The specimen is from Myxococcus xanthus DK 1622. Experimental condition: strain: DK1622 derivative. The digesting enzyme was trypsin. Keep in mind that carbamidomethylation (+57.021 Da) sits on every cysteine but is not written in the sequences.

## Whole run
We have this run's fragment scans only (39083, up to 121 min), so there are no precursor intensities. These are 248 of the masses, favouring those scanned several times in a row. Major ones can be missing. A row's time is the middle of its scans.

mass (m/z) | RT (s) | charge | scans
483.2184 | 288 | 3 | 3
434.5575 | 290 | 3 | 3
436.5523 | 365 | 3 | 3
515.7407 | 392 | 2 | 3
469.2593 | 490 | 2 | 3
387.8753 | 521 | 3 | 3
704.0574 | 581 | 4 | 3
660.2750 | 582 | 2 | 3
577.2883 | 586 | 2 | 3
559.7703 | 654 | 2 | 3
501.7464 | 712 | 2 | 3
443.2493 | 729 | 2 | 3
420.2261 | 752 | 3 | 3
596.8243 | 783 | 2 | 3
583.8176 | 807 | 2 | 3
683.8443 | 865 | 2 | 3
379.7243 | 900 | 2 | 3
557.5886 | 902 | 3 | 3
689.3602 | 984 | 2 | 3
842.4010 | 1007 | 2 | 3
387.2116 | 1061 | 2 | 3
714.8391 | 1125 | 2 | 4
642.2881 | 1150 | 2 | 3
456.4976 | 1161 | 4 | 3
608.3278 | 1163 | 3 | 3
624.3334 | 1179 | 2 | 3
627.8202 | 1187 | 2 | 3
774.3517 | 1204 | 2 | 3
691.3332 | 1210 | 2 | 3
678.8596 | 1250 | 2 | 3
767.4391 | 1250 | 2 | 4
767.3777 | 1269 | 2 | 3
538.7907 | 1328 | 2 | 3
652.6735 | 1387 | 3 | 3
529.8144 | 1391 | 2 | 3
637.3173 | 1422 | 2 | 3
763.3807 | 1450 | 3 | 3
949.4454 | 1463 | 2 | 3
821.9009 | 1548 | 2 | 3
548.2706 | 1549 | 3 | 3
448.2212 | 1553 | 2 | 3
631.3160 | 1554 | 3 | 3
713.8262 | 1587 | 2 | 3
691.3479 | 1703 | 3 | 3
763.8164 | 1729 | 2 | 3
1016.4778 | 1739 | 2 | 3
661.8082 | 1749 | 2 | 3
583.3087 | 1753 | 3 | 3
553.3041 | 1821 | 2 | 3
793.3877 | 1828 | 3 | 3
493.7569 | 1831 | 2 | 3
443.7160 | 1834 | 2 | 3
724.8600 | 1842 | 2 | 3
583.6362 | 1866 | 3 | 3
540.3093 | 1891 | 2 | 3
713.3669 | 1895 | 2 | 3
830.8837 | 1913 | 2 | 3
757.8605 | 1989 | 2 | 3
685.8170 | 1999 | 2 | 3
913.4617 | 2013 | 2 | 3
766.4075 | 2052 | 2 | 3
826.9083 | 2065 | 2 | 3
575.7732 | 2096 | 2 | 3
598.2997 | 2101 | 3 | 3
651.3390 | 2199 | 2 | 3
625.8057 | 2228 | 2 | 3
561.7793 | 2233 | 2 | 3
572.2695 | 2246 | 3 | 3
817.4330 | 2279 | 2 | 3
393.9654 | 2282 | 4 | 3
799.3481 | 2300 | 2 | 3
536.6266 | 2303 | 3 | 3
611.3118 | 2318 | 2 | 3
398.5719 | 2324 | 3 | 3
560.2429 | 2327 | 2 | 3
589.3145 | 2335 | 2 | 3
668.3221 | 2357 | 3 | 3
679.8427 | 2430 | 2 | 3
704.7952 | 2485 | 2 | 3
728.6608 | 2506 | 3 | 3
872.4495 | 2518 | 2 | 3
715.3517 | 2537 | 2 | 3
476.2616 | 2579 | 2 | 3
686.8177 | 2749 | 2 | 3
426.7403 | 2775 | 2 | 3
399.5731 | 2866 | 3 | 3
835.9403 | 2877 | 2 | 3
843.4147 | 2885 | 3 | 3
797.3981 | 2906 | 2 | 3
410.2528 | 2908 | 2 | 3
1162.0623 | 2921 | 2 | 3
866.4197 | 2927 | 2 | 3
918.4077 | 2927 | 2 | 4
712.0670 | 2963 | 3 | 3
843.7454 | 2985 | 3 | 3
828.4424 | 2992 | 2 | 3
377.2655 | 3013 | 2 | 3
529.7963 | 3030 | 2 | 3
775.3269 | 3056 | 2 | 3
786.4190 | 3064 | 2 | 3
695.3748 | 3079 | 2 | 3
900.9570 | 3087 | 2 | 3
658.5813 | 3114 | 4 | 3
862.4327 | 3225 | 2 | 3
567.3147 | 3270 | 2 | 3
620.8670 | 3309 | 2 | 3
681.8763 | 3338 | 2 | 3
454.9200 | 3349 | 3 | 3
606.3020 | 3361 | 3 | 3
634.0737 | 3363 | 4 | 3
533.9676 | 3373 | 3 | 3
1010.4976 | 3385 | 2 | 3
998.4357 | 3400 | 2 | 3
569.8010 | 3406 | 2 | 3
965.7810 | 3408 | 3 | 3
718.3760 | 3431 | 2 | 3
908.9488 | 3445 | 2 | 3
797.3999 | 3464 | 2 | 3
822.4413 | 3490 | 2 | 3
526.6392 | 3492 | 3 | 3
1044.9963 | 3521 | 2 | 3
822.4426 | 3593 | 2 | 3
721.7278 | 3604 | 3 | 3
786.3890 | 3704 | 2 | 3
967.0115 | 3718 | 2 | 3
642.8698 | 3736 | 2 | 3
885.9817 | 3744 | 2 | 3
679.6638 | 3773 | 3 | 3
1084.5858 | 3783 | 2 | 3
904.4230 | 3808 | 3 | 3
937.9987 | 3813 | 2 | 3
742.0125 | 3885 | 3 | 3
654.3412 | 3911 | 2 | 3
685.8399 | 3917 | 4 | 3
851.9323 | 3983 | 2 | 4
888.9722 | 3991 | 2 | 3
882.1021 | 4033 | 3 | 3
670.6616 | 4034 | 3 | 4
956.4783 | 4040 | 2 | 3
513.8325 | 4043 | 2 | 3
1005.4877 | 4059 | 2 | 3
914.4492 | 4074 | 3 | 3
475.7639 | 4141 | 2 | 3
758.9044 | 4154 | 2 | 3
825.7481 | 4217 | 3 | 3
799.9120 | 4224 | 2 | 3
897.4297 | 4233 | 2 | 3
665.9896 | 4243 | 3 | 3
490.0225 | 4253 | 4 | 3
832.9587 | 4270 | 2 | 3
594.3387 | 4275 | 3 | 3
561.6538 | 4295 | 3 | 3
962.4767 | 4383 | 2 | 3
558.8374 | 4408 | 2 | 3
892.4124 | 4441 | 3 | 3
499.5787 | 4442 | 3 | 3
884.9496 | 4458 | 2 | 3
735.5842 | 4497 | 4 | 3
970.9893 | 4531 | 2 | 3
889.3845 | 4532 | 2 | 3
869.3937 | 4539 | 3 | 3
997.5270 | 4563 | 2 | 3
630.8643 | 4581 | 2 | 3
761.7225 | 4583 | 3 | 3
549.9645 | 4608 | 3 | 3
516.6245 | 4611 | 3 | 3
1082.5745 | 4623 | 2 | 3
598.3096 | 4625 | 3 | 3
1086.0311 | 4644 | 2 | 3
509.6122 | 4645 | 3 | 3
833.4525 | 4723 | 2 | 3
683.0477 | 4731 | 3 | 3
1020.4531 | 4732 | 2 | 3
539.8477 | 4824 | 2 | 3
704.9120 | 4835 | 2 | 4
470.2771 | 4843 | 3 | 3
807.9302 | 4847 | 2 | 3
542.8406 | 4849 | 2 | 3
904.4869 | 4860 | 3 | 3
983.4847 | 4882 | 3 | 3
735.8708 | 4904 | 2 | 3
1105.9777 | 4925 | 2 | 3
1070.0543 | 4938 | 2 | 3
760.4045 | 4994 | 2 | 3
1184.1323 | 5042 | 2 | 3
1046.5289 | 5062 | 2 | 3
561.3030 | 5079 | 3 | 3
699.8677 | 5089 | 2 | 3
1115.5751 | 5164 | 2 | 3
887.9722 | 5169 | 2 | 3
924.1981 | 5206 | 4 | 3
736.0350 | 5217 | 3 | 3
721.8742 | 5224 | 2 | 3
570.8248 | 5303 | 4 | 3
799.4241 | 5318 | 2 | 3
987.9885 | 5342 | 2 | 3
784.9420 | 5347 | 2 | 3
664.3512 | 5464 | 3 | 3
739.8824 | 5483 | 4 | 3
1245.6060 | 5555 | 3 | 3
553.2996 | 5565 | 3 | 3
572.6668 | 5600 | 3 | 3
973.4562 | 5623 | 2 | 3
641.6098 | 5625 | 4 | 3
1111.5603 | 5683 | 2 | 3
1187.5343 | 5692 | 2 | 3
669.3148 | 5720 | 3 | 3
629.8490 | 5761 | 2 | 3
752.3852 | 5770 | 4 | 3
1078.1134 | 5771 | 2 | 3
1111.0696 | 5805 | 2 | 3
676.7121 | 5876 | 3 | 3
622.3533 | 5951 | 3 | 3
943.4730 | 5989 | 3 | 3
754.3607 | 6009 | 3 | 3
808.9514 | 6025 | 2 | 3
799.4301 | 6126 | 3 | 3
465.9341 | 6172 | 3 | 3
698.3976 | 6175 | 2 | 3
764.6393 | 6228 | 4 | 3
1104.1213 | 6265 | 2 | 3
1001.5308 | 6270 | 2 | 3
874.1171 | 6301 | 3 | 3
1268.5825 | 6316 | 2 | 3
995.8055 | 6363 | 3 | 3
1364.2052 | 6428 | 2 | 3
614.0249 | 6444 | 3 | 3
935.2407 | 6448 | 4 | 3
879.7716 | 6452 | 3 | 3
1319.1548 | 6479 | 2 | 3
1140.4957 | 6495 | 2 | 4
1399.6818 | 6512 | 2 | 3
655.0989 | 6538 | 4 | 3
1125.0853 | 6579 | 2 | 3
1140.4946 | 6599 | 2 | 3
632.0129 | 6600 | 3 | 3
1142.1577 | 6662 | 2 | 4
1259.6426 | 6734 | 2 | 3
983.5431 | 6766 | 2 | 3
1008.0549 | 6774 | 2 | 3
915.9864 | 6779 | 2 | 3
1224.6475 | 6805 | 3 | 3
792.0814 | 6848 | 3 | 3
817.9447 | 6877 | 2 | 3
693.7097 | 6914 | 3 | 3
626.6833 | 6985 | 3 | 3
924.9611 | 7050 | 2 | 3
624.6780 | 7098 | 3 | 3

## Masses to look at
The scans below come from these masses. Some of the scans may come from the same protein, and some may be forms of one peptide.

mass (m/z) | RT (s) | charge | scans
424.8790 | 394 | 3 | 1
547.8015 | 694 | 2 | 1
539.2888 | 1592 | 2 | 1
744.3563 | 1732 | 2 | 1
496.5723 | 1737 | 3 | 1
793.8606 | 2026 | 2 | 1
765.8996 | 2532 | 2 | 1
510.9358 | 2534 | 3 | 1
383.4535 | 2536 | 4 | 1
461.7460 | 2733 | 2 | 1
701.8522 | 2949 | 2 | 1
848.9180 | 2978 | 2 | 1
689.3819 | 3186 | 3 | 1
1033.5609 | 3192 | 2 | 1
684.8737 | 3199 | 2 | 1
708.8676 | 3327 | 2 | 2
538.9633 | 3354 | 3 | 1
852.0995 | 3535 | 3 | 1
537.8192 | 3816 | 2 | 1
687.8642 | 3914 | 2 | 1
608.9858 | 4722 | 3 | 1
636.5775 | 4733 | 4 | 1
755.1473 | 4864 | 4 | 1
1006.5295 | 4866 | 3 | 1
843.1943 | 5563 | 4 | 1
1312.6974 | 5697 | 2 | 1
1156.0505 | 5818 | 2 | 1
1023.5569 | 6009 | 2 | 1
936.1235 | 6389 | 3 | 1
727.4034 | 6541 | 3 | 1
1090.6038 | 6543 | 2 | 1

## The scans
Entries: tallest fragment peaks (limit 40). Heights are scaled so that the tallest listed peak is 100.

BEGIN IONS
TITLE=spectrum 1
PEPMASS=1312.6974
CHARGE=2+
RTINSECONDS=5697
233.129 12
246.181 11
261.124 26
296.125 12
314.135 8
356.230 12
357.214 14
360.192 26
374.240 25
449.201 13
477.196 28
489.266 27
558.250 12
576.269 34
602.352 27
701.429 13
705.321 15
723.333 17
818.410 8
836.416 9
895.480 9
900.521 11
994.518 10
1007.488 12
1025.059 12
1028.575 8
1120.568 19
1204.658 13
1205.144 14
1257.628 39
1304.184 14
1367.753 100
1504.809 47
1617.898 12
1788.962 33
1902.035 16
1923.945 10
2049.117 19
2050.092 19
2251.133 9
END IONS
Call: DTPYVFLGNIHPELQAQVLDQVK 0.90
Source protein: Kinase, pfkB family (MXAN_3720, Q1D617)
Fragment assignments:
233.129: int(PY-CO)
246.181: y2
261.124: int(PY)
296.125: b3-H2O
314.135: b3
356.230: y3-H2O
357.214: y3-NH3
360.192: int(PYV)
374.240: y3
449.201: a4
477.196: b4
489.266: y4
558.250: b5-H2O
576.269: b5
602.352: y5
701.429: y6
705.321: b6-H2O
723.333: b6
818.410: b7-H2O
836.416: b7
900.521: y8
1007.488: b9
1025.059: y18²⁺
1028.575: y9
1120.568: b10
1204.658: y21²⁺
1257.628: b11
1304.184: parent-NH3²⁺
1367.753: y12
1504.809: y13
1617.898: y14
1788.962: y16
1902.035: y17
1923.945: b17
2049.117: y18
2251.133: b20

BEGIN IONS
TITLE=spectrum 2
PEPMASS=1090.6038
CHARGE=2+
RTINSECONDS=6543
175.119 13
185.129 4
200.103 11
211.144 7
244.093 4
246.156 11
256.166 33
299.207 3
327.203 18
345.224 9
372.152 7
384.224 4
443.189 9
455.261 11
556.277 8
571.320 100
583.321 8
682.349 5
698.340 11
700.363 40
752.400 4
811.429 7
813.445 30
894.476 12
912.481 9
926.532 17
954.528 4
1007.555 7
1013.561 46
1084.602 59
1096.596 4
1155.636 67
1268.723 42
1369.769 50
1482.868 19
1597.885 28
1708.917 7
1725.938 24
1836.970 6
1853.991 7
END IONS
Call: AALAQQDLTLAASLLEPEVAR 0.99
Source protein: Spermine/spermidine synthase family protein (MXAN_5122, Q1D247)
Fragment assignments:
175.119: y1
185.129: int(AL)
200.103: int(AQ)
244.093: int(QD)
246.156: y2
256.166: b3
299.207: a4
327.203: b4
345.224: y3
372.152: int(QQD)
384.224: int(ALAQ)
443.189: int(AQQD)
455.261: b5
571.320: y5
583.321: b6
682.349: y6-H2O
698.340: b7
700.363: y6
811.429: b8
813.445: y7
894.476: b9-H2O
912.481: b9
926.532: y8
1007.555: b10-H2O
1013.561: y9
1084.602: y10
1096.596: b11
1155.636: y11
1268.723: y12
1369.769: y13
1597.885: y15
1708.917: y16-NH3
1725.938: y16
1836.970: y17-NH3
1853.991: y17

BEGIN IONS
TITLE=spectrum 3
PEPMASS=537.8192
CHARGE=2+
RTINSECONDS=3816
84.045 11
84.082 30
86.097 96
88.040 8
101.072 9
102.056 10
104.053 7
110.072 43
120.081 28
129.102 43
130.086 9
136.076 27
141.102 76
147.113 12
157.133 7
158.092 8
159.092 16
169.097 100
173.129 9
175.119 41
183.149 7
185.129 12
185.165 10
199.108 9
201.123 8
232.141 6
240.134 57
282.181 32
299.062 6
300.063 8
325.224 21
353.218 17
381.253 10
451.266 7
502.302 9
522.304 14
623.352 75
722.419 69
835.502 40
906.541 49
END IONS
Call: APALVTAYLR 0.99
Source protein: Spermine/spermidine synthase family protein (MXAN_5122, Q1D247)
Fragment assignments:
86.097: immonium L/I
136.076: immonium Y
141.102: a2
157.133: int(AL-CO)
158.092: y1-NH3
169.097: b2
173.129: int(VT-CO)
175.119: y1
185.129: int(AL)
201.123: int(VT)
240.134: b3
282.181: int(PAL)
325.224: a4
353.218: b4
381.253: int(PALV)
451.266: y3
502.302: y9²⁺
522.304: y4
623.352: y5
722.419: y6
835.502: y7
906.541: y8

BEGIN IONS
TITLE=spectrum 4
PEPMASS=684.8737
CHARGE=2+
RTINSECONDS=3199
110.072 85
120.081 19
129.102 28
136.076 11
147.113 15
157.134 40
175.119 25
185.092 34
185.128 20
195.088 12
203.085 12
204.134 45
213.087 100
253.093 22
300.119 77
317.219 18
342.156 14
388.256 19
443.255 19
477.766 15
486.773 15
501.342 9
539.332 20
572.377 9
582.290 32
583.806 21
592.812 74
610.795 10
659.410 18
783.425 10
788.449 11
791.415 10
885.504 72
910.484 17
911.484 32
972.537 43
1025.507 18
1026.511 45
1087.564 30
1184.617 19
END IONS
Call: LAPDSPESALALGK 0.99
Source protein: Spermine/spermidine synthase family protein (MXAN_5122, Q1D247)
Fragment assignments:
129.102: y1-H2O
147.113: y1
157.134: a2
185.092: int(SP)
185.128: b2
204.134: y2
213.087: int(PD)
300.119: int(PDS)
317.219: y3
388.256: y4
443.255: y9²⁺
477.766: y10-H2O²⁺
486.773: y10²⁺
501.342: y5
572.377: y6
583.806: y12-H2O²⁺
592.812: y12²⁺
659.410: y7
788.449: y8
885.504: y9
972.537: y10
1087.564: y11
1184.617: y12

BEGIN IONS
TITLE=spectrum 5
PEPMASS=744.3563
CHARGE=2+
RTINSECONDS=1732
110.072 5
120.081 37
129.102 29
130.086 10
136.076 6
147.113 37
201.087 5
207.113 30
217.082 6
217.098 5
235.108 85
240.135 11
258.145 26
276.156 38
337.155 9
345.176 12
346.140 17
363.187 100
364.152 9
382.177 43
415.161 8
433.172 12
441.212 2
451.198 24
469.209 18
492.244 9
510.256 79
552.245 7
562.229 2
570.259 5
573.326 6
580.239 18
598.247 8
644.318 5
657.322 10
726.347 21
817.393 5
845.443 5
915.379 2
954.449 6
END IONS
Call: AEYGLHDEPISEK 0.99
Source protein: Phosphoribosylaminoimidazole-succinocarboxamide synthase (purC, Q1DAL4)
Fragment assignments:
110.072: immonium H
129.102: y1-H2O
130.086: y1-NH3
136.076: immonium Y
147.113: y1
201.087: b2
258.145: y2-H2O
276.156: y2
345.176: y3-H2O
346.140: b3-H2O
363.187: y3
364.152: b3
573.326: y5
644.318: y11²⁺
817.393: y7
915.379: b8
954.449: y8

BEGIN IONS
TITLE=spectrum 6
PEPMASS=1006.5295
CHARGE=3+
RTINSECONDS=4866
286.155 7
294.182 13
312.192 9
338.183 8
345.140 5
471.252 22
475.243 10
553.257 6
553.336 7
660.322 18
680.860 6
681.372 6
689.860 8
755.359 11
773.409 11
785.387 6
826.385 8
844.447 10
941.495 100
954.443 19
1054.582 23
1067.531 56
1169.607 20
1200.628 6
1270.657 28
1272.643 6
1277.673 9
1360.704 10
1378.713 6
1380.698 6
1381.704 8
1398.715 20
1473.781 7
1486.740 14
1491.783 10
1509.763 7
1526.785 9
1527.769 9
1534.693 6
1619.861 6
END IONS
Call: MNTSALHAQLPLTLQQTDLPALGQHYR 0.99
Source protein: Phosphoribosylaminoimidazole-succinocarboxamide synthase (purC, Q1DAL4)
Fragment assignments:
294.182: int(PLT-H2O)
312.192: int(PLT)
338.183: y2
345.140: int(QTD)
471.252: y8²⁺
475.243: y3
553.336: int(PLTLQ)
660.322: y5
680.860: b13-H2O²⁺
689.860: b13²⁺
755.359: b7
773.409: y6
826.385: b8
844.447: y7
941.495: y8
954.443: b9
1054.582: y9
1067.531: b10
1169.607: y10
1200.628: y21²⁺
1270.657: y11
1277.673: b12
1360.704: b13-H2O
1378.713: b13
1380.698: y12-H2O
1381.704: y12-NH3
1398.715: y12
1473.781: b14-H2O
1491.783: b14
1509.763: y13-NH3
1526.785: y13
1619.861: b15

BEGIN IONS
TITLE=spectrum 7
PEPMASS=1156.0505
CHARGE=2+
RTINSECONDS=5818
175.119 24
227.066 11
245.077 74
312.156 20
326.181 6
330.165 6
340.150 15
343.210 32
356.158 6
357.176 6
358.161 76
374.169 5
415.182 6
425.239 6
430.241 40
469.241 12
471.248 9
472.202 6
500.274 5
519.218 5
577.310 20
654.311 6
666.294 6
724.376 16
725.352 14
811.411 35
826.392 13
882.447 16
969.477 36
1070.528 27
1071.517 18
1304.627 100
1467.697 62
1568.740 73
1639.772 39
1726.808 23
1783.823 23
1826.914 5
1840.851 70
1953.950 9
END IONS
Call: EDILGGSATYFSTSASFFSPAR 0.99
Source protein: Kinase, pfkB family (MXAN_3720, Q1D617)
Fragment assignments:
175.119: y1
227.066: b2-H2O
245.077: b2
326.181: y3-NH3
330.165: a3
340.150: b3-H2O
343.210: y3
358.161: b3
430.241: y4
471.248: b4
577.310: y5
654.311: b7-H2O
724.376: y6
725.352: b8-H2O
811.411: y7
826.392: b9-H2O
882.447: y8
969.477: y9
1070.528: y10
1304.627: y12
1467.697: y13
1568.740: y14
1639.772: y15
1726.808: y16
1783.823: y17
1840.851: y18
1953.950: y19

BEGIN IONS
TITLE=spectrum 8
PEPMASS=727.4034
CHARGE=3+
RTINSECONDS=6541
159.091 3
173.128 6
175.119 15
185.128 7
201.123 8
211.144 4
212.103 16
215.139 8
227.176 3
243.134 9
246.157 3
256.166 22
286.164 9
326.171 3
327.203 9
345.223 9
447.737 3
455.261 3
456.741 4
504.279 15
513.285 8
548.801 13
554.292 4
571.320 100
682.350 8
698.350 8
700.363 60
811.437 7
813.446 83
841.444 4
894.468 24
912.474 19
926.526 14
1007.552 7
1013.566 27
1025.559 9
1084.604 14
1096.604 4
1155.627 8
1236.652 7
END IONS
Same neutral mass as scan 2, at another charge and at about the same time. Recurring here: scan 2's y3, y5, y6, y7, y8, y9, y10 and y11.
Call: AALAQQDLTLAASLLEPEVAR 0.99
Source protein: Spermine/spermidine synthase family protein (MXAN_5122, Q1D247)
Fragment assignments:
173.128: int(SL-CO)
175.119: y1
185.128: int(AL)
201.123: int(SL)
215.139: int(LT)
227.176: int(LL)
243.134: int(LE)
246.157: y2
256.166: b3
286.164: y5²⁺
326.171: int(PEV)
327.203: b4
345.223: y3
455.261: b5
554.292: y5-NH3
571.320: y5
682.350: y6-H2O
698.350: b7
700.363: y6
811.437: b8
813.446: y7
894.468: b9-H2O
912.474: b9
926.526: y8
1007.552: b10-H2O
1013.566: y9
1025.559: b10
1084.604: y10
1096.604: b11
1155.627: y11
1236.652: b13-H2O

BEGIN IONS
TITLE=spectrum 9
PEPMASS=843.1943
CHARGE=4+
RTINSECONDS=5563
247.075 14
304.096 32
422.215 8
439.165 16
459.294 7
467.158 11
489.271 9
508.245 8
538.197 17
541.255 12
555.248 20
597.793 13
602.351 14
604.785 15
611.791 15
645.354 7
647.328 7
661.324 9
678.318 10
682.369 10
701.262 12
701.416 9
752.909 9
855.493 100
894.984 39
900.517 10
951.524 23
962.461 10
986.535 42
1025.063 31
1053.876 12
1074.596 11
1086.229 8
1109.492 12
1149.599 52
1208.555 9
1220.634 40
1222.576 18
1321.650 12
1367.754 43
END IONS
Against scan 1, the neutral mass is about 745.37 Da heavier. The peaks in common include scan 1's y4, y5, y6, y8, y12 and y18²⁺. Moved by the same mass: that scan's b4 to 1222.576 (b10 here), b5 to 1321.650 (b11 here).
Call: LPESYRDTPYVFLGNIHPELQAQVLDQVK 0.90
Source protein: Kinase, pfkB family (MXAN_3720, Q1D617)
Fragment assignments:
422.215: int(GNIH)
489.271: y4
602.351: y5
611.791: b10²⁺
661.324: b11²⁺
701.416: y6
752.909: y13²⁺
894.984: y16²⁺
900.517: y8
951.524: y17²⁺
962.461: b8
1025.063: y18²⁺
1053.876: y27³⁺
1074.596: y19²⁺
1086.229: y28³⁺
1222.576: b10
1321.650: b11
1367.754: y12
Another precursor seems to contribute: DMGYAYMPIADALAGK/2 at m/z 843.90, with b2 247.075, b3 304.096, y5 459.294, b4 467.158, b5 538.197, y7 645.354, b6 701.262, y9 855.493, y10 986.535, y11 1149.599, y12 1220.634

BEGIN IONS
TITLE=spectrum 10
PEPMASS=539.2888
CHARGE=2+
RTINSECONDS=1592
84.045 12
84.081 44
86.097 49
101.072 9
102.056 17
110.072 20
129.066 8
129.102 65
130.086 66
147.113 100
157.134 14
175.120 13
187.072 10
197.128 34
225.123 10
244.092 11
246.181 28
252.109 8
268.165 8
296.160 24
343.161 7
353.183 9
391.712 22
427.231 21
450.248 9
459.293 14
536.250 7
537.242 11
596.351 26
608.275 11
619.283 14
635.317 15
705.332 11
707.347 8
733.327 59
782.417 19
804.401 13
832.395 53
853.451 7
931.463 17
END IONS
Call: [Gln->pyro-Glu]-QLAGEHNVVK 0.99
Source protein: Kinase, pfkB family (MXAN_3720, Q1D617)
Fragment assignments:
84.045: a1
84.081: immonium K-NH3
86.097: immonium L/I
101.072: immonium Q
102.056: immonium E
110.072: immonium H
129.066: int(AG)
129.102: y1-H2O
130.086: y1-NH3
147.113: y1
187.072: int(GE)
197.128: a2
225.123: b2
246.181: y2
252.109: int(HN)
268.165: a3
296.160: b3
353.183: b4
391.712: y7²⁺
427.231: y8²⁺
450.248: int(HNVV)
459.293: y4
596.351: y5
619.283: b6
705.332: a7
733.327: b7
782.417: y7
804.401: a8
832.395: b8
853.451: y8
931.463: b9

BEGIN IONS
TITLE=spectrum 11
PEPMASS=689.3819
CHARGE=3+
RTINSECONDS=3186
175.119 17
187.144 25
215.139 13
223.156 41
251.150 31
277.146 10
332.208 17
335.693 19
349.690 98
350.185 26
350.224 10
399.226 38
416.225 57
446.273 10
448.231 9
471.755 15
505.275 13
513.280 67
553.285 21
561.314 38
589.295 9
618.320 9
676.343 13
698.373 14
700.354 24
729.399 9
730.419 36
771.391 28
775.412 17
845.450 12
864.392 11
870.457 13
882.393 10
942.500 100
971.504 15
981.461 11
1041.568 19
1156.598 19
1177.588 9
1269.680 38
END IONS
Call: HIVPNHVLDVPDANVTVAR 0.90
Source protein: Phosphoribosylaminoimidazole-succinocarboxamide synthase (purC, Q1DAL4)
Fragment assignments:
175.119: y1
223.156: a2
251.150: b2
332.208: b3-H2O
349.690: b6²⁺
399.226: b7²⁺
446.273: y4
448.231: int(VPNH)
471.755: y9²⁺
513.280: b9²⁺
561.314: b5
676.343: int(PNHVLD)
698.373: b6
730.419: y7
845.450: y8
942.500: y9
1041.568: y10
1156.598: y11
1269.680: y12

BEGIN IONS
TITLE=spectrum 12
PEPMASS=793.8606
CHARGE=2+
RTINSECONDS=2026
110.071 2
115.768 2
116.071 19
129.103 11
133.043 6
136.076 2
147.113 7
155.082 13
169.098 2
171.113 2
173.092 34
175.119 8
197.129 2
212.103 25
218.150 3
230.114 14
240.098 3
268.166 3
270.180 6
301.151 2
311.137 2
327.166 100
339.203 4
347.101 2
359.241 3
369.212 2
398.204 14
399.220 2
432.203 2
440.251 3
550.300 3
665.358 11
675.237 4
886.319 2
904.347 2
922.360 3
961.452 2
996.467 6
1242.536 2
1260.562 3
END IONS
Call: SSCEGTAQTPVAAPGGP 0.90
Source protein: Spermine/spermidine synthase family protein (MXAN_5122, Q1D247)
Fragment assignments:
116.071: y1
133.043: immonium C(cam)
155.082: y2-H2O
169.098: int(AP)
171.113: int(VA)
173.092: y2
197.129: int(PV)
212.103: y3-H2O
230.114: y3
268.166: int(PVA)
301.151: int(TAQ)
327.166: y4
339.203: int(PVAA)
347.101: int(CEG)
369.212: int(TPVA)
398.204: y5
665.358: y8
675.237: b7-H2O
904.347: b9-H2O
922.360: b9
1242.536: b13-H2O
1260.562: b13

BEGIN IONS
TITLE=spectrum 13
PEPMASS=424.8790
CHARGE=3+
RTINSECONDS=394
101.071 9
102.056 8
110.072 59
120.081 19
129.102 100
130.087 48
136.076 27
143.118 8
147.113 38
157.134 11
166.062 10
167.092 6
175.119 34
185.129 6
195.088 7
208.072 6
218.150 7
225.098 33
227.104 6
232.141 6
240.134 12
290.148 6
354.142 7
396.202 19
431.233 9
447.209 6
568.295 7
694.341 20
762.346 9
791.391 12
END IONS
Call: SHEKPPESYAK 0.99
Source protein: Spermine/spermidine synthase family protein (MXAN_5122, Q1D247)
Fragment assignments:
102.056: immonium E
110.072: immonium H
129.102: y1-H2O
130.087: y1-NH3
136.076: immonium Y
147.113: y1
218.150: y2
225.098: b2
227.104: int(PE)
290.148: b5²⁺
354.142: b3
396.202: y7²⁺
694.341: y6
791.391: y7

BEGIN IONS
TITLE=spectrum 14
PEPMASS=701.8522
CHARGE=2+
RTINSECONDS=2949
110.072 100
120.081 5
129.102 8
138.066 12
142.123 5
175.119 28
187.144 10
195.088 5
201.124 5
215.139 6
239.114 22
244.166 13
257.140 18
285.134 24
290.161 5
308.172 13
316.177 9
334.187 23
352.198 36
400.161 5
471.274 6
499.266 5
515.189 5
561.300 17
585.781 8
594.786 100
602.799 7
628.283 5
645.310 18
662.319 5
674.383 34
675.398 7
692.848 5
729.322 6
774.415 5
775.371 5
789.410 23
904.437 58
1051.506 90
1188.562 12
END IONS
Call: LTHFDDLGSLER 0.99
Source protein: Kinase, pfkB family (MXAN_3720, Q1D617)
Fragment assignments:
110.072: immonium H
120.081: immonium F
175.119: y1
187.144: a2
201.124: int(SL)
215.139: b2
239.114: int(TH)
257.140: int(HF-CO)
285.134: int(HF)
334.187: b3-H2O
352.198: b3
400.161: int(HFD)
471.274: a4
499.266: b4
515.189: int(HFDD)
561.300: y5
585.781: y10-H2O²⁺
594.786: y10²⁺
645.310: y11²⁺
674.383: y6
692.848: parent-H2O²⁺
729.322: b6
789.410: y7
904.437: y8
1051.506: y9
1188.562: y10

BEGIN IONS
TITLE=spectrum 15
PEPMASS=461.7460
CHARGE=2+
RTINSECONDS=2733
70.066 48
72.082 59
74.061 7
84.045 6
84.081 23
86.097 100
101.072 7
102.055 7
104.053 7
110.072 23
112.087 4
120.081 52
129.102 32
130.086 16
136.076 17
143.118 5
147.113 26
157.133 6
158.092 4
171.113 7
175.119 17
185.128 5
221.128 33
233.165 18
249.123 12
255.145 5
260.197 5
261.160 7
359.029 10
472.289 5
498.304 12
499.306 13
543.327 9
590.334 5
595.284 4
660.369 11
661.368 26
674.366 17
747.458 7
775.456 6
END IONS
Call: TFMALSPR 0.99
Source protein: Spermine/spermidine synthase family protein (MXAN_5122, Q1D247)
Fragment assignments:
70.066: immonium P
74.061: a1
86.097: immonium L/I
104.053: immonium M
112.087: immonium R-NH3
120.081: immonium F
157.133: int(AL-CO)
158.092: y1-NH3
175.119: y1
185.128: int(AL)
221.128: a2
249.123: b2
255.145: y2-NH3
472.289: y4
543.327: y5
674.366: y6

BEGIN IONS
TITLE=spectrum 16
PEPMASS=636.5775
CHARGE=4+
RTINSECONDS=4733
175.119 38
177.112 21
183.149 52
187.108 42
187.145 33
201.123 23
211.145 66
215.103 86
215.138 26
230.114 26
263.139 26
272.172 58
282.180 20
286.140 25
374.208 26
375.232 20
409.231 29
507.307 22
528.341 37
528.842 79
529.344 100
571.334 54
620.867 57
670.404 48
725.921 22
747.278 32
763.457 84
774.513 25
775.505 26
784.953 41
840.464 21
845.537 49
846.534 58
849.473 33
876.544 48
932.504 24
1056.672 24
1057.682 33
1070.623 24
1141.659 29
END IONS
Call: VDASN[Deamidated]GSDVETQVVAGHLGALLHPR 0.90
Source protein: Spermine/spermidine synthase family protein (MXAN_5122, Q1D247)
Fragment assignments:
175.119: y1
187.108: a2
215.103: b2
230.114: int(TQ)
272.172: y2
286.140: b3
409.231: y3
507.307: y9²⁺
571.334: y11²⁺
620.867: y12²⁺
670.404: y13²⁺
725.921: y14-NH3²⁺
747.278: b8
763.457: y7
784.953: y15²⁺
840.464: y16-H2O²⁺
849.473: y16²⁺
876.544: y8
1070.623: y10
1141.659: y11

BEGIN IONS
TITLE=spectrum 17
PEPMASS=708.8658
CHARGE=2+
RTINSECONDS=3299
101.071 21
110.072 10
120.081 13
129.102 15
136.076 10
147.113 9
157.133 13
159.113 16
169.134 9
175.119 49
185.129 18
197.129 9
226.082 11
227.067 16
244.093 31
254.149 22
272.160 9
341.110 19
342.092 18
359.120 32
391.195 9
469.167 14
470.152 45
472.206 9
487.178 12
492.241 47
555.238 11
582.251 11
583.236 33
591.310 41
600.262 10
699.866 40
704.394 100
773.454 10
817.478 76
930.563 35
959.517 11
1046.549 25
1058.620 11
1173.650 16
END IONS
Call: QDDQLILVTTDR 0.90
Source protein: Phosphoribosylaminoimidazole-succinocarboxamide synthase (purC, Q1DAL4)
Fragment assignments:
101.071: a1
175.119: y1
226.082: b2-H2O
227.067: b2-NH3
244.093: b2
341.110: b3-H2O
342.092: b3-NH3
359.120: b3
391.195: y3
469.167: b4-H2O
470.152: b4-NH3
472.206: int(DDQL)
487.178: b4
492.241: y4
582.251: b5-H2O
583.236: b5-NH3
591.310: y5
600.262: b5
699.866: parent-H2O²⁺
704.394: y6
817.478: y7
930.563: y8
1058.620: y9
1173.650: y10

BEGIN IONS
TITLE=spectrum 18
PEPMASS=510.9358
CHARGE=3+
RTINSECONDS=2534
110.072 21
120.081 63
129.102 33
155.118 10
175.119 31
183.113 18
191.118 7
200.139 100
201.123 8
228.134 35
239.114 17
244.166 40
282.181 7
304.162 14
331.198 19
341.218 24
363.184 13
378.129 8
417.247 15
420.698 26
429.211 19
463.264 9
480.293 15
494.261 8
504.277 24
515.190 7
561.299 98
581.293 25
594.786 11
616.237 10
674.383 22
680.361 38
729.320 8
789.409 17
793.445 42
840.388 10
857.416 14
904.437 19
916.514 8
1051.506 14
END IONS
Relative to scan 14, this peptide measures about 128.10 Da heavier. Recurring here: scan 14's y1, y5, y6, y7, y8, y9 and y10²⁺. Moved by the same mass: that scan's b3 to 480.293 (b4 here), b6 to 857.416 (b7 here).
Call: KLTHFDDLGSLER 0.99
Source protein: Kinase, pfkB family (MXAN_3720, Q1D617)
Fragment assignments:
110.072: immonium H
120.081: immonium F
175.119: y1
183.113: int(SL-H2O)
201.123: int(SL)
239.114: int(TH)
304.162: y2
363.184: b6-NH3²⁺
378.129: int(FDD)
417.247: y3
420.698: b7-NH3²⁺
429.211: b7²⁺
463.264: b4-NH3
480.293: b4
504.277: y4
515.190: int(HFDD)
561.299: y5
594.786: y10²⁺
674.383: y6
789.409: y7
840.388: b7-NH3
857.416: b7
904.437: y8
1051.506: y9
Another precursor seems to contribute: NLLVSYSPK/2 at m/z 510.79, with b2 228.134, y2 244.166, y3 331.198, b3 341.218, y4 494.261, y5 581.293, y6 680.361, y7 793.445

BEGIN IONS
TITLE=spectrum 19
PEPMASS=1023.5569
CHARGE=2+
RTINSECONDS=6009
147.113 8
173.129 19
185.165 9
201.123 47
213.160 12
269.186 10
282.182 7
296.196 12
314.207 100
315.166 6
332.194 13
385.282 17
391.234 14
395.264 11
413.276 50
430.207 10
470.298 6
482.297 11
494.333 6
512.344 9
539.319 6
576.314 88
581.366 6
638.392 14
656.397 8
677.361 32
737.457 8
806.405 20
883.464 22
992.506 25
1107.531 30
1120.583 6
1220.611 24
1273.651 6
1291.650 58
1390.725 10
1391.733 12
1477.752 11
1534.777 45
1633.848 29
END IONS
Call: SLLVVGSVALDSVETPFGQK 0.99
Source protein: Kinase, pfkB family (MXAN_3720, Q1D617)
Fragment assignments:
147.113: y1
173.129: a2
185.165: int(LV-CO)
201.123: b2
213.160: int(LV)
296.196: b3-H2O
314.207: b3
315.166: y3-NH3
332.194: y3
385.282: a4
395.264: b4-H2O
413.276: b4
430.207: int(PFGQ)
494.333: b5-H2O
512.344: b5
576.314: y5
638.392: b7-H2O
656.397: b7
677.361: y6
737.457: b8-H2O
806.405: y7
992.506: y9
1107.531: y10
1220.611: y11
1273.651: y12-H2O
1291.650: y12
1390.725: y13
1391.733: y13 iso1
1477.752: y14
1534.777: y15
1633.848: y16

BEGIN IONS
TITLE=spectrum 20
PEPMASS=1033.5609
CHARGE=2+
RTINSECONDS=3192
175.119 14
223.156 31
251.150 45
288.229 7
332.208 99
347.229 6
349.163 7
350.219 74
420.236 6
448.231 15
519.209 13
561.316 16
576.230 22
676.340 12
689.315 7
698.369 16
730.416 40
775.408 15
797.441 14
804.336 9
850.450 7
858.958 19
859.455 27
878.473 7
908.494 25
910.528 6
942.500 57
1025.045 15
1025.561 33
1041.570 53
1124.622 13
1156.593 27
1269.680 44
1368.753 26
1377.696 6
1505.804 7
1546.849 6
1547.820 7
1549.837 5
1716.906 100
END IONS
Same neutral mass as scan 11, in a different charge state and at about the same time. Shared peaks include that scan's b5, b6, y1, y7, y9, y10, y11 and y12.
Call: HIVPNHVLDVPDANVTVAR 0.99
Source protein: Phosphoribosylaminoimidazole-succinocarboxamide synthase (purC, Q1DAL4)
Fragment assignments:
175.119: y1
223.156: a2
251.150: b2
332.208: b3-H2O
349.163: int(PNH)
350.219: b3
448.231: int(VPNH)
561.316: b5
676.340: int(PNHVLD)
698.369: b6
730.416: y7
797.441: b7
850.450: y16-NH3²⁺
858.958: y16²⁺
859.455: y16²⁺ iso1
908.494: y17²⁺
910.528: b8
942.500: y9
1025.045: parent-NH3²⁺
1025.561: b9
1041.570: y10
1124.622: b10
1156.593: y11
1269.680: y12
1368.753: y13
1505.804: y14
1716.906: y16

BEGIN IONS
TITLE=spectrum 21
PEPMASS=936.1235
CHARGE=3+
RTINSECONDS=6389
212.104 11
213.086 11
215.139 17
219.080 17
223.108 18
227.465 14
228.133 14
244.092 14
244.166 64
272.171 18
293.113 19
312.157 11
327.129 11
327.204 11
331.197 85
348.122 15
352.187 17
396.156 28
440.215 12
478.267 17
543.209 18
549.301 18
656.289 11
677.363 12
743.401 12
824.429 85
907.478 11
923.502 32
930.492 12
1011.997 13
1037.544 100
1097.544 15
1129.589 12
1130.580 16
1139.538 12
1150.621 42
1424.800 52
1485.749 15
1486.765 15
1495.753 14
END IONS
Call: YSYELNEAQTLDTQLNVFQAFSPK 0.90
Source protein: Kinase, pfkB family (MXAN_3720, Q1D617)
Fragment assignments:
215.139: int(TL)
223.108: a2
228.133: int(LN)
244.092: int(NE)
244.166: y2
293.113: int(YE)
327.204: int(LNV)
331.197: y3
396.156: b3-H2O
478.267: y4
543.209: b4
549.301: y5
656.289: b5
677.363: y6
824.429: y7
923.502: y8
1037.544: y9
1150.621: y10

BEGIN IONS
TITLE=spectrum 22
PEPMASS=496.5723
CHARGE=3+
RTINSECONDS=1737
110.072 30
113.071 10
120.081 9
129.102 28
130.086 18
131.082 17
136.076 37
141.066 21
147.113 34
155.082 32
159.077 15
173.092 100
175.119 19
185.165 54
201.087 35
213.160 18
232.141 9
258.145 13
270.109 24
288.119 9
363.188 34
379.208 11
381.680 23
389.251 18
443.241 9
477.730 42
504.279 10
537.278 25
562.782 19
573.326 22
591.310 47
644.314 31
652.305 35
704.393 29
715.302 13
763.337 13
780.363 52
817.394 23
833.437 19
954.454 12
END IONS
Same neutral mass as scan 5, at another charge and at about the same time. Recurring here: scan 5's b2, y1, y3, y5, y7, y8 and y11²⁺.
Call: AEYGLHDEPISEK 0.99
Source protein: Phosphoribosylaminoimidazole-succinocarboxamide synthase (purC, Q1DAL4)
Fragment assignments:
110.072: immonium H
129.102: y1-H2O
130.086: y1-NH3
136.076: immonium Y
147.113: y1
173.092: a2
201.087: b2
258.145: y2-H2O
363.188: y3
477.730: y8²⁺
562.782: y10²⁺
573.326: y5
644.314: y11²⁺
817.394: y7
954.454: y8
Another precursor seems to contribute: VLQDSAFGR/2 at m/z 496.76, with y1 175.119, b2 213.160, y2 232.141, y3 379.208, y5 537.278, y6 652.305, y7 780.363

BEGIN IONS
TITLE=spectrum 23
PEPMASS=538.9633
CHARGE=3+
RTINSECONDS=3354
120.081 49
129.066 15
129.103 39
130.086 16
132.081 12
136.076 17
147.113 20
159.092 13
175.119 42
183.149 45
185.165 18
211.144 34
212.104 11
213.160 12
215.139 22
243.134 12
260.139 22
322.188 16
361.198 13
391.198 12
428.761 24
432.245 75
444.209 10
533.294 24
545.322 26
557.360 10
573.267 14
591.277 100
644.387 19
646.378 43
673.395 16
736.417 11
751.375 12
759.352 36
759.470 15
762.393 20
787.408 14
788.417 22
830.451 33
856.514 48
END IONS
Call: KDEAFPAPLITPSTK 0.70 / KDEAFPAPIITPSTK 0.30
Source protein: Phosphoribosylaminoimidazole-succinocarboxamide synthase (purC, Q1DAL4)
Fragment assignments (first sequence):
120.081: immonium F
129.103: y1-H2O
130.086: y1-NH3
147.113: y1
159.092: y3-H2O²⁺
183.149: int(PL-CO)
211.144: int(PL)
215.139: int(IT)
428.761: y8²⁺
432.245: y4
444.209: b4
533.294: y5
573.267: b5-H2O
591.277: b5
646.378: y6
856.514: y8

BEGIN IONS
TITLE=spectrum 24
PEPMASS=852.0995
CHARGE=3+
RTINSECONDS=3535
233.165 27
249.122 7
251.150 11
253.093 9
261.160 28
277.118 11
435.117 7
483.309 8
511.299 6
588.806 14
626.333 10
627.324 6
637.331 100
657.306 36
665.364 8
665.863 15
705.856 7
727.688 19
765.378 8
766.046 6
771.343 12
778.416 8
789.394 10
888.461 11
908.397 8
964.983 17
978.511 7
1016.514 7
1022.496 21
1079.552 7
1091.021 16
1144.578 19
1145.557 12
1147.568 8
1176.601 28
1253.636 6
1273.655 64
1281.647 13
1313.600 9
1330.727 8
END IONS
Call: LFLHDYVQQHPPTAEQAAGLYR 0.99
Source protein: Spermine/spermidine synthase family protein (MXAN_5122, Q1D247)
Fragment assignments:
233.165: a2
251.150: int(LH)
253.093: int(HD)
261.160: b2
483.309: a4
511.299: b4
588.806: y11²⁺
626.333: b5
637.331: y12²⁺
705.856: y13²⁺
727.688: y19³⁺
765.378: y20³⁺
778.416: y7
789.394: b6
888.461: b7
964.983: y17²⁺
978.511: y9
1016.514: b8
1022.496: y18²⁺
1079.552: y10
1091.021: y19²⁺
1144.578: b9
1147.568: y20²⁺
1176.601: y11
1253.636: a10
1273.655: y12
1281.647: b10

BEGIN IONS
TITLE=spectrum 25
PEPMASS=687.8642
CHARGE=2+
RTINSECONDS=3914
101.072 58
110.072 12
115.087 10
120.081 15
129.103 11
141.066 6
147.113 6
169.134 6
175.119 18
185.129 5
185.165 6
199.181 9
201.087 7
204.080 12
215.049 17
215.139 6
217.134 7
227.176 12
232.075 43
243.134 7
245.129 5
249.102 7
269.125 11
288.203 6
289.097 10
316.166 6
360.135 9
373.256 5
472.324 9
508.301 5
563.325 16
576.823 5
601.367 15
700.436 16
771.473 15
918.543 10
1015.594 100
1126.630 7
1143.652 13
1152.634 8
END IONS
Call: ACQPFAVEVVVR 0.99
Source protein: Phosphoribosylaminoimidazole-succinocarboxamide synthase (purC, Q1DAL4)
Fragment assignments:
101.072: immonium Q
120.081: immonium F
175.119: y1
204.080: a2
217.134: int(PF-CO)
232.075: b2
245.129: int(PF)
289.097: int(CQ)
316.166: int(PFA)
360.135: b3
373.256: y3
472.324: y4
508.301: y9²⁺
563.325: y10-H2O²⁺
601.367: y5
700.436: y6
771.473: y7
918.543: y8
1015.594: y9
1126.630: y10-NH3
1143.652: y10

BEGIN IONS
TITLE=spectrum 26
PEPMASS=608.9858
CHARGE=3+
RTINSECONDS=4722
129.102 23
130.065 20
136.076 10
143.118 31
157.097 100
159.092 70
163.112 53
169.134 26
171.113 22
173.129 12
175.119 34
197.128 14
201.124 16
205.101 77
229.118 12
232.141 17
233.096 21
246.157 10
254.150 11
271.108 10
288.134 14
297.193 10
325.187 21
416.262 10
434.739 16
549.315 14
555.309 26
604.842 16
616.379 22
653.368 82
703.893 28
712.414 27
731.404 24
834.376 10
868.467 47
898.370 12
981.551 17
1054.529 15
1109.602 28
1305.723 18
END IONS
Call: TMWTPVGALHDTVALGR 0.99
Source protein: Spermine/spermidine synthase family protein (MXAN_5122, Q1D247)
Fragment assignments:
129.102: int(VG-CO)
143.118: int(VA-CO)
157.097: int(VG)
159.092: immonium W
169.134: int(PV-CO)
171.113: int(VA)
173.129: int(TV-CO)
175.119: y1
197.128: int(PV)
201.124: int(TV)
205.101: a2
232.141: y2
233.096: b2
254.150: int(PVG)
288.134: int(WT)
325.187: int(PVGA)
416.262: y4
434.739: y8²⁺
555.309: y11²⁺
604.842: y12²⁺
616.379: y6
653.368: y13²⁺
703.893: y14²⁺
731.404: y7
868.467: y8
981.551: y9
1109.602: y11
1305.723: y13

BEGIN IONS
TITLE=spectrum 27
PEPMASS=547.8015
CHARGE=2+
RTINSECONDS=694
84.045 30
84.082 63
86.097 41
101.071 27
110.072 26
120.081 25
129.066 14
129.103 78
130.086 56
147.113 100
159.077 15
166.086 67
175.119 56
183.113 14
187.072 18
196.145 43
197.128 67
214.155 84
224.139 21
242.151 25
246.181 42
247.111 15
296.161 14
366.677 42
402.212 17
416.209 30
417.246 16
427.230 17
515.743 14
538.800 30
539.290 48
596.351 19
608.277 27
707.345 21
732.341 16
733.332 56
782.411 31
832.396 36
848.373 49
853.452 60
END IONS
Compared with scan 10, the neutral mass is about 17.03 Da heavier. The peaks in common include that scan's y1, y2, y5, y7, y8 and y8²⁺. Shifted by that mass: scan 10's b2 to 242.151.
Call: QLAGEHNVVK 0.99
Source protein: Kinase, pfkB family (MXAN_3720, Q1D617)
Fragment assignments:
84.045: immonium E-H2O
84.082: immonium K-NH3
86.097: immonium L/I
101.071: a1
110.072: immonium H
129.066: int(AG)
129.103: y1-H2O
130.086: y1-NH3
147.113: y1
159.077: int(GE-CO)
187.072: int(GE)
214.155: a2
224.139: b2-H2O
242.151: b2
246.181: y2
296.161: b3-NH3
366.677: b7-H2O²⁺
416.209: b8-H2O²⁺
427.230: y8²⁺
538.800: parent-H2O²⁺
539.290: parent-NH3²⁺
596.351: y5
732.341: b7-H2O
733.332: b7-NH3
782.411: y7
832.396: b8-NH3
853.452: y8

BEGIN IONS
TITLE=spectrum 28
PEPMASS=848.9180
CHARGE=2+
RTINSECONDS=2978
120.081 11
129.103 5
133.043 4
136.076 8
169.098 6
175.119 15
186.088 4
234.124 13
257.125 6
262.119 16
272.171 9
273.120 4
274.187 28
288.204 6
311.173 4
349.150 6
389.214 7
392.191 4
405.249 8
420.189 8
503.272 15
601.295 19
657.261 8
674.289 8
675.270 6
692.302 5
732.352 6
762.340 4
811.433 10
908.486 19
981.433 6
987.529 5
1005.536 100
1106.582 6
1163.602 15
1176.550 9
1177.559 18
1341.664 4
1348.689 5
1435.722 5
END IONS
Call: NFSGQGTPPPIPDDVR 0.99
Source protein: Phosphoribosylaminoimidazole-succinocarboxamide synthase (purC, Q1DAL4)
Fragment assignments:
120.081: immonium F
175.119: y1
186.088: int(GQ)
234.124: a2
262.119: b2
273.120: int(SGQ)
274.187: y2
349.150: b3
389.214: y3
405.249: int(PPPI)
420.189: int(FSGQ)
503.272: y9²⁺
601.295: y5
674.289: b7-H2O
675.270: b7-NH3
692.302: b7
811.433: y7
908.486: y8
987.529: y9-H2O
1005.536: y9
1106.582: y10
1163.602: y11
1348.689: y13
1435.722: y14

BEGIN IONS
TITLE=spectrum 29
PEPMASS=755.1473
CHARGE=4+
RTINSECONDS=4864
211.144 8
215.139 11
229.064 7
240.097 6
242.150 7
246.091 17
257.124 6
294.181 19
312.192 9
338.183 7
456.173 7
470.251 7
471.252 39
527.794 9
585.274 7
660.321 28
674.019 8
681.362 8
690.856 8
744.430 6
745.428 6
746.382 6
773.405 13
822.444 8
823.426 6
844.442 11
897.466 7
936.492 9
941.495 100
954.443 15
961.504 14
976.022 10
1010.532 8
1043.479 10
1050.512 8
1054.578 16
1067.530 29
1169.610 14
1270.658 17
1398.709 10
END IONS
The same neutral mass as scan 6, in a different charge state and at about the same time. Recurring here: that scan's y6, y7, y8, y8²⁺, y9, y10, y11 and y12.
Call: MNTSALHAQLPLTLQQTDLPALGQHYR 0.90
Source protein: Phosphoribosylaminoimidazole-succinocarboxamide synthase (purC, Q1DAL4)
Fragment assignments:
211.144: int(LP)
215.139: int(LT)
229.064: b2-NH3
242.150: int(QL)
246.091: b2
257.124: int(QQ)
294.181: int(PLT-H2O)
312.192: int(PLT)
338.183: y2
471.252: y8²⁺
527.794: y9²⁺
660.321: y5
690.856: y12-H2O²⁺
773.405: y6
844.442: y7
941.495: y8
954.443: b9
976.022: y17²⁺
1050.512: b10-NH3
1054.578: y9
1067.530: b10
1169.610: y10
1270.658: y11
1398.709: y12

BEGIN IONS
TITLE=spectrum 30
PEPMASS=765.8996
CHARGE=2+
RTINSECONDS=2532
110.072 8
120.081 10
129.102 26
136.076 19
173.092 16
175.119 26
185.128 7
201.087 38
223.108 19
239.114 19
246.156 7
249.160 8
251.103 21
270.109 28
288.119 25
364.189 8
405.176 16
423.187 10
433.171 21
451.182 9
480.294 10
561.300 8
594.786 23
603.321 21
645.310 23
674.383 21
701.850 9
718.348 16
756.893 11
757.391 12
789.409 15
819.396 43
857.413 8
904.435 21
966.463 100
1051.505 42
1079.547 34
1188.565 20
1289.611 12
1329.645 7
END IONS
The same neutral mass as scan 18, at another charge and at about the same time. The peaks in common include that scan's b7, y1, y5, y6, y7, y8, y9 and y10²⁺.
Call: KLTHFDDLGSLER 0.99
Source protein: Kinase, pfkB family (MXAN_3720, Q1D617)
Fragment assignments:
110.072: immonium H
120.081: immonium F
175.119: y1
480.294: b4
561.300: y5
594.786: y10²⁺
645.310: y11²⁺
674.383: y6
701.850: y12²⁺
756.893: parent-H2O²⁺
757.391: parent-NH3²⁺
789.409: y7
857.413: b7
904.435: y8
1051.505: y9
1188.565: y10
1289.611: y11
Another precursor seems to contribute: AESYIFTDQTQAR/2 at m/z 765.36, with b2 201.087, y2 246.156, b3 288.119, b4 451.182, y5 603.321, y6 718.348, y7 819.396, y8 966.463, y9 1079.547, y11 1329.645

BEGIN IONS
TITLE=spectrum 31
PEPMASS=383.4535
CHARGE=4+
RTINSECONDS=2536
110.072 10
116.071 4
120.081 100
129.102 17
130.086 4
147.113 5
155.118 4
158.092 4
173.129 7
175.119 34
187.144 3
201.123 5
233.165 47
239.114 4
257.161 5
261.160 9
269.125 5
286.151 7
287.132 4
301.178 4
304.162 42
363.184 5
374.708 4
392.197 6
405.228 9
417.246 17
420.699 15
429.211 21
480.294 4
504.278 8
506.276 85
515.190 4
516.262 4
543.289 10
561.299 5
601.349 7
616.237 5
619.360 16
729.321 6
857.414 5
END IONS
Same neutral mass as scan 30, in a different charge state and at about the same time. Recurring here: scan 30's b4, b7, y1 and y5.
Call: KLTHFDDLGSLER 0.99
Source protein: Kinase, pfkB family (MXAN_3720, Q1D617)
Fragment assignments:
110.072: immonium H
120.081: immonium F
158.092: y1-NH3
173.129: int(SL-CO)
175.119: y1
201.123: int(SL)
239.114: int(TH)
286.151: y2-H2O
287.132: y2-NH3
304.162: y2
363.184: b6-NH3²⁺
417.246: y3
420.699: b7-NH3²⁺
429.211: b7²⁺
480.294: b4
504.278: y4
515.190: int(HFDD)
543.289: y5-H2O
561.299: y5
857.414: b7

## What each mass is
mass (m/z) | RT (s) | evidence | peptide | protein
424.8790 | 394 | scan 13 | SHEKPPESYAK | Spermine/spermidine synthase family protein (Q1D247)
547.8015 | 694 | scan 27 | QLAGEHNVVK | Kinase, pfkB family (Q1D617)
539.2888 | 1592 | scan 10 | [Gln->pyro-Glu]-QLAGEHNVVK | Kinase, pfkB family (Q1D617)
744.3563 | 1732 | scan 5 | AEYGLHDEPISEK | purC
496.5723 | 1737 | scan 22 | AEYGLHDEPISEK | purC
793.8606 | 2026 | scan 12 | SSCEGTAQTPVAAPGGP | Spermine/spermidine synthase family protein (Q1D247)
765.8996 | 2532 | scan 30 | KLTHFDDLGSLER | Kinase, pfkB family (Q1D617)
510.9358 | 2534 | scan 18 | KLTHFDDLGSLER | Kinase, pfkB family (Q1D617)
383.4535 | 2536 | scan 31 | KLTHFDDLGSLER | Kinase, pfkB family (Q1D617)
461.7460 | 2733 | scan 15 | TFMALSPR | Spermine/spermidine synthase family protein (Q1D247)
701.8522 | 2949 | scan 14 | LTHFDDLGSLER | Kinase, pfkB family (Q1D617)
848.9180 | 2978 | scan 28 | NFSGQGTPPPIPDDVR | purC
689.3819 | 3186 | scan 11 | HIVPNHVLDVPDANVTVAR | purC
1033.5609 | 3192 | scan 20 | HIVPNHVLDVPDANVTVAR | purC
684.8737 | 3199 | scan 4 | LAPDSPESALALGK | Spermine/spermidine synthase family protein (Q1D247)
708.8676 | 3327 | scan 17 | QDDQLILVTTDR | purC
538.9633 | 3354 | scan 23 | KDEAFPAPLITPSTK (I or L uncertain) | purC
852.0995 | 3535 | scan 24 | LFLHDYVQQHPPTAEQAAGLYR | Spermine/spermidine synthase family protein (Q1D247)
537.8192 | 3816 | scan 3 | APALVTAYLR | Spermine/spermidine synthase family protein (Q1D247)
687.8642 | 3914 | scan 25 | ACQPFAVEVVVR | purC
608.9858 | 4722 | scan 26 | TMWTPVGALHDTVALGR | Spermine/spermidine synthase family protein (Q1D247)
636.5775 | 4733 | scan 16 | VDASN[Deamidated]GSDVETQVVAGHLGALLHPR | Spermine/spermidine synthase family protein (Q1D247)
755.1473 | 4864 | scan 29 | MNTSALHAQLPLTLQQTDLPALGQHYR | purC
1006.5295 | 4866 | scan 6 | MNTSALHAQLPLTLQQTDLPALGQHYR | purC
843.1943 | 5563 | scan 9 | LPESYRDTPYVFLGNIHPELQAQVLDQVK | Kinase, pfkB family (Q1D617)
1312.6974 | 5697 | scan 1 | DTPYVFLGNIHPELQAQVLDQVK | Kinase, pfkB family (Q1D617)
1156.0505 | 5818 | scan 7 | EDILGGSATYFSTSASFFSPAR | Kinase, pfkB family (Q1D617)
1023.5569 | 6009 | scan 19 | SLLVVGSVALDSVETPFGQK | Kinase, pfkB family (Q1D617)
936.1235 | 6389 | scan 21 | YSYELNEAQTLDTQLNVFQAFSPK | Kinase, pfkB family (Q1D617)
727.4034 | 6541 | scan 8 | AALAQQDLTLAASLLEPEVAR | Spermine/spermidine synthase family protein (Q1D247)
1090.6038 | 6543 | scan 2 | AALAQQDLTLAASLLEPEVAR | Spermine/spermidine synthase family protein (Q1D247)

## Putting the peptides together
- Scans 1, 7, 9, 10, 14, 18, 19, 21, 27, 30 and 31: 8 peptides of Kinase, pfkB family (MXAN_3720, Q1D617). These scans cover residues 2-43, 84-136, 176-185 and 296-308 of its 308 residues.
- Scans 2, 3, 4, 8, 12, 13, 15, 16, 24 and 26: 9 peptides of Spermine/spermidine synthase family protein (MXAN_5122, Q1D247). These scans cover residues 477-487, 528-552, 617-624, 798-819, 842-876, 880-889, 900-916 and 942-958 of its 958 residues.
- Scans 5, 6, 11, 17, 20, 22, 23, 25, 28 and 29: 7 peptides of Phosphoribosylaminoimidazole-succinocarboxamide synthase (purC, Q1DAL4). These scans cover residues 1-27, 36-47, 78-108, 137-164 and 263-278 of its 319 residues.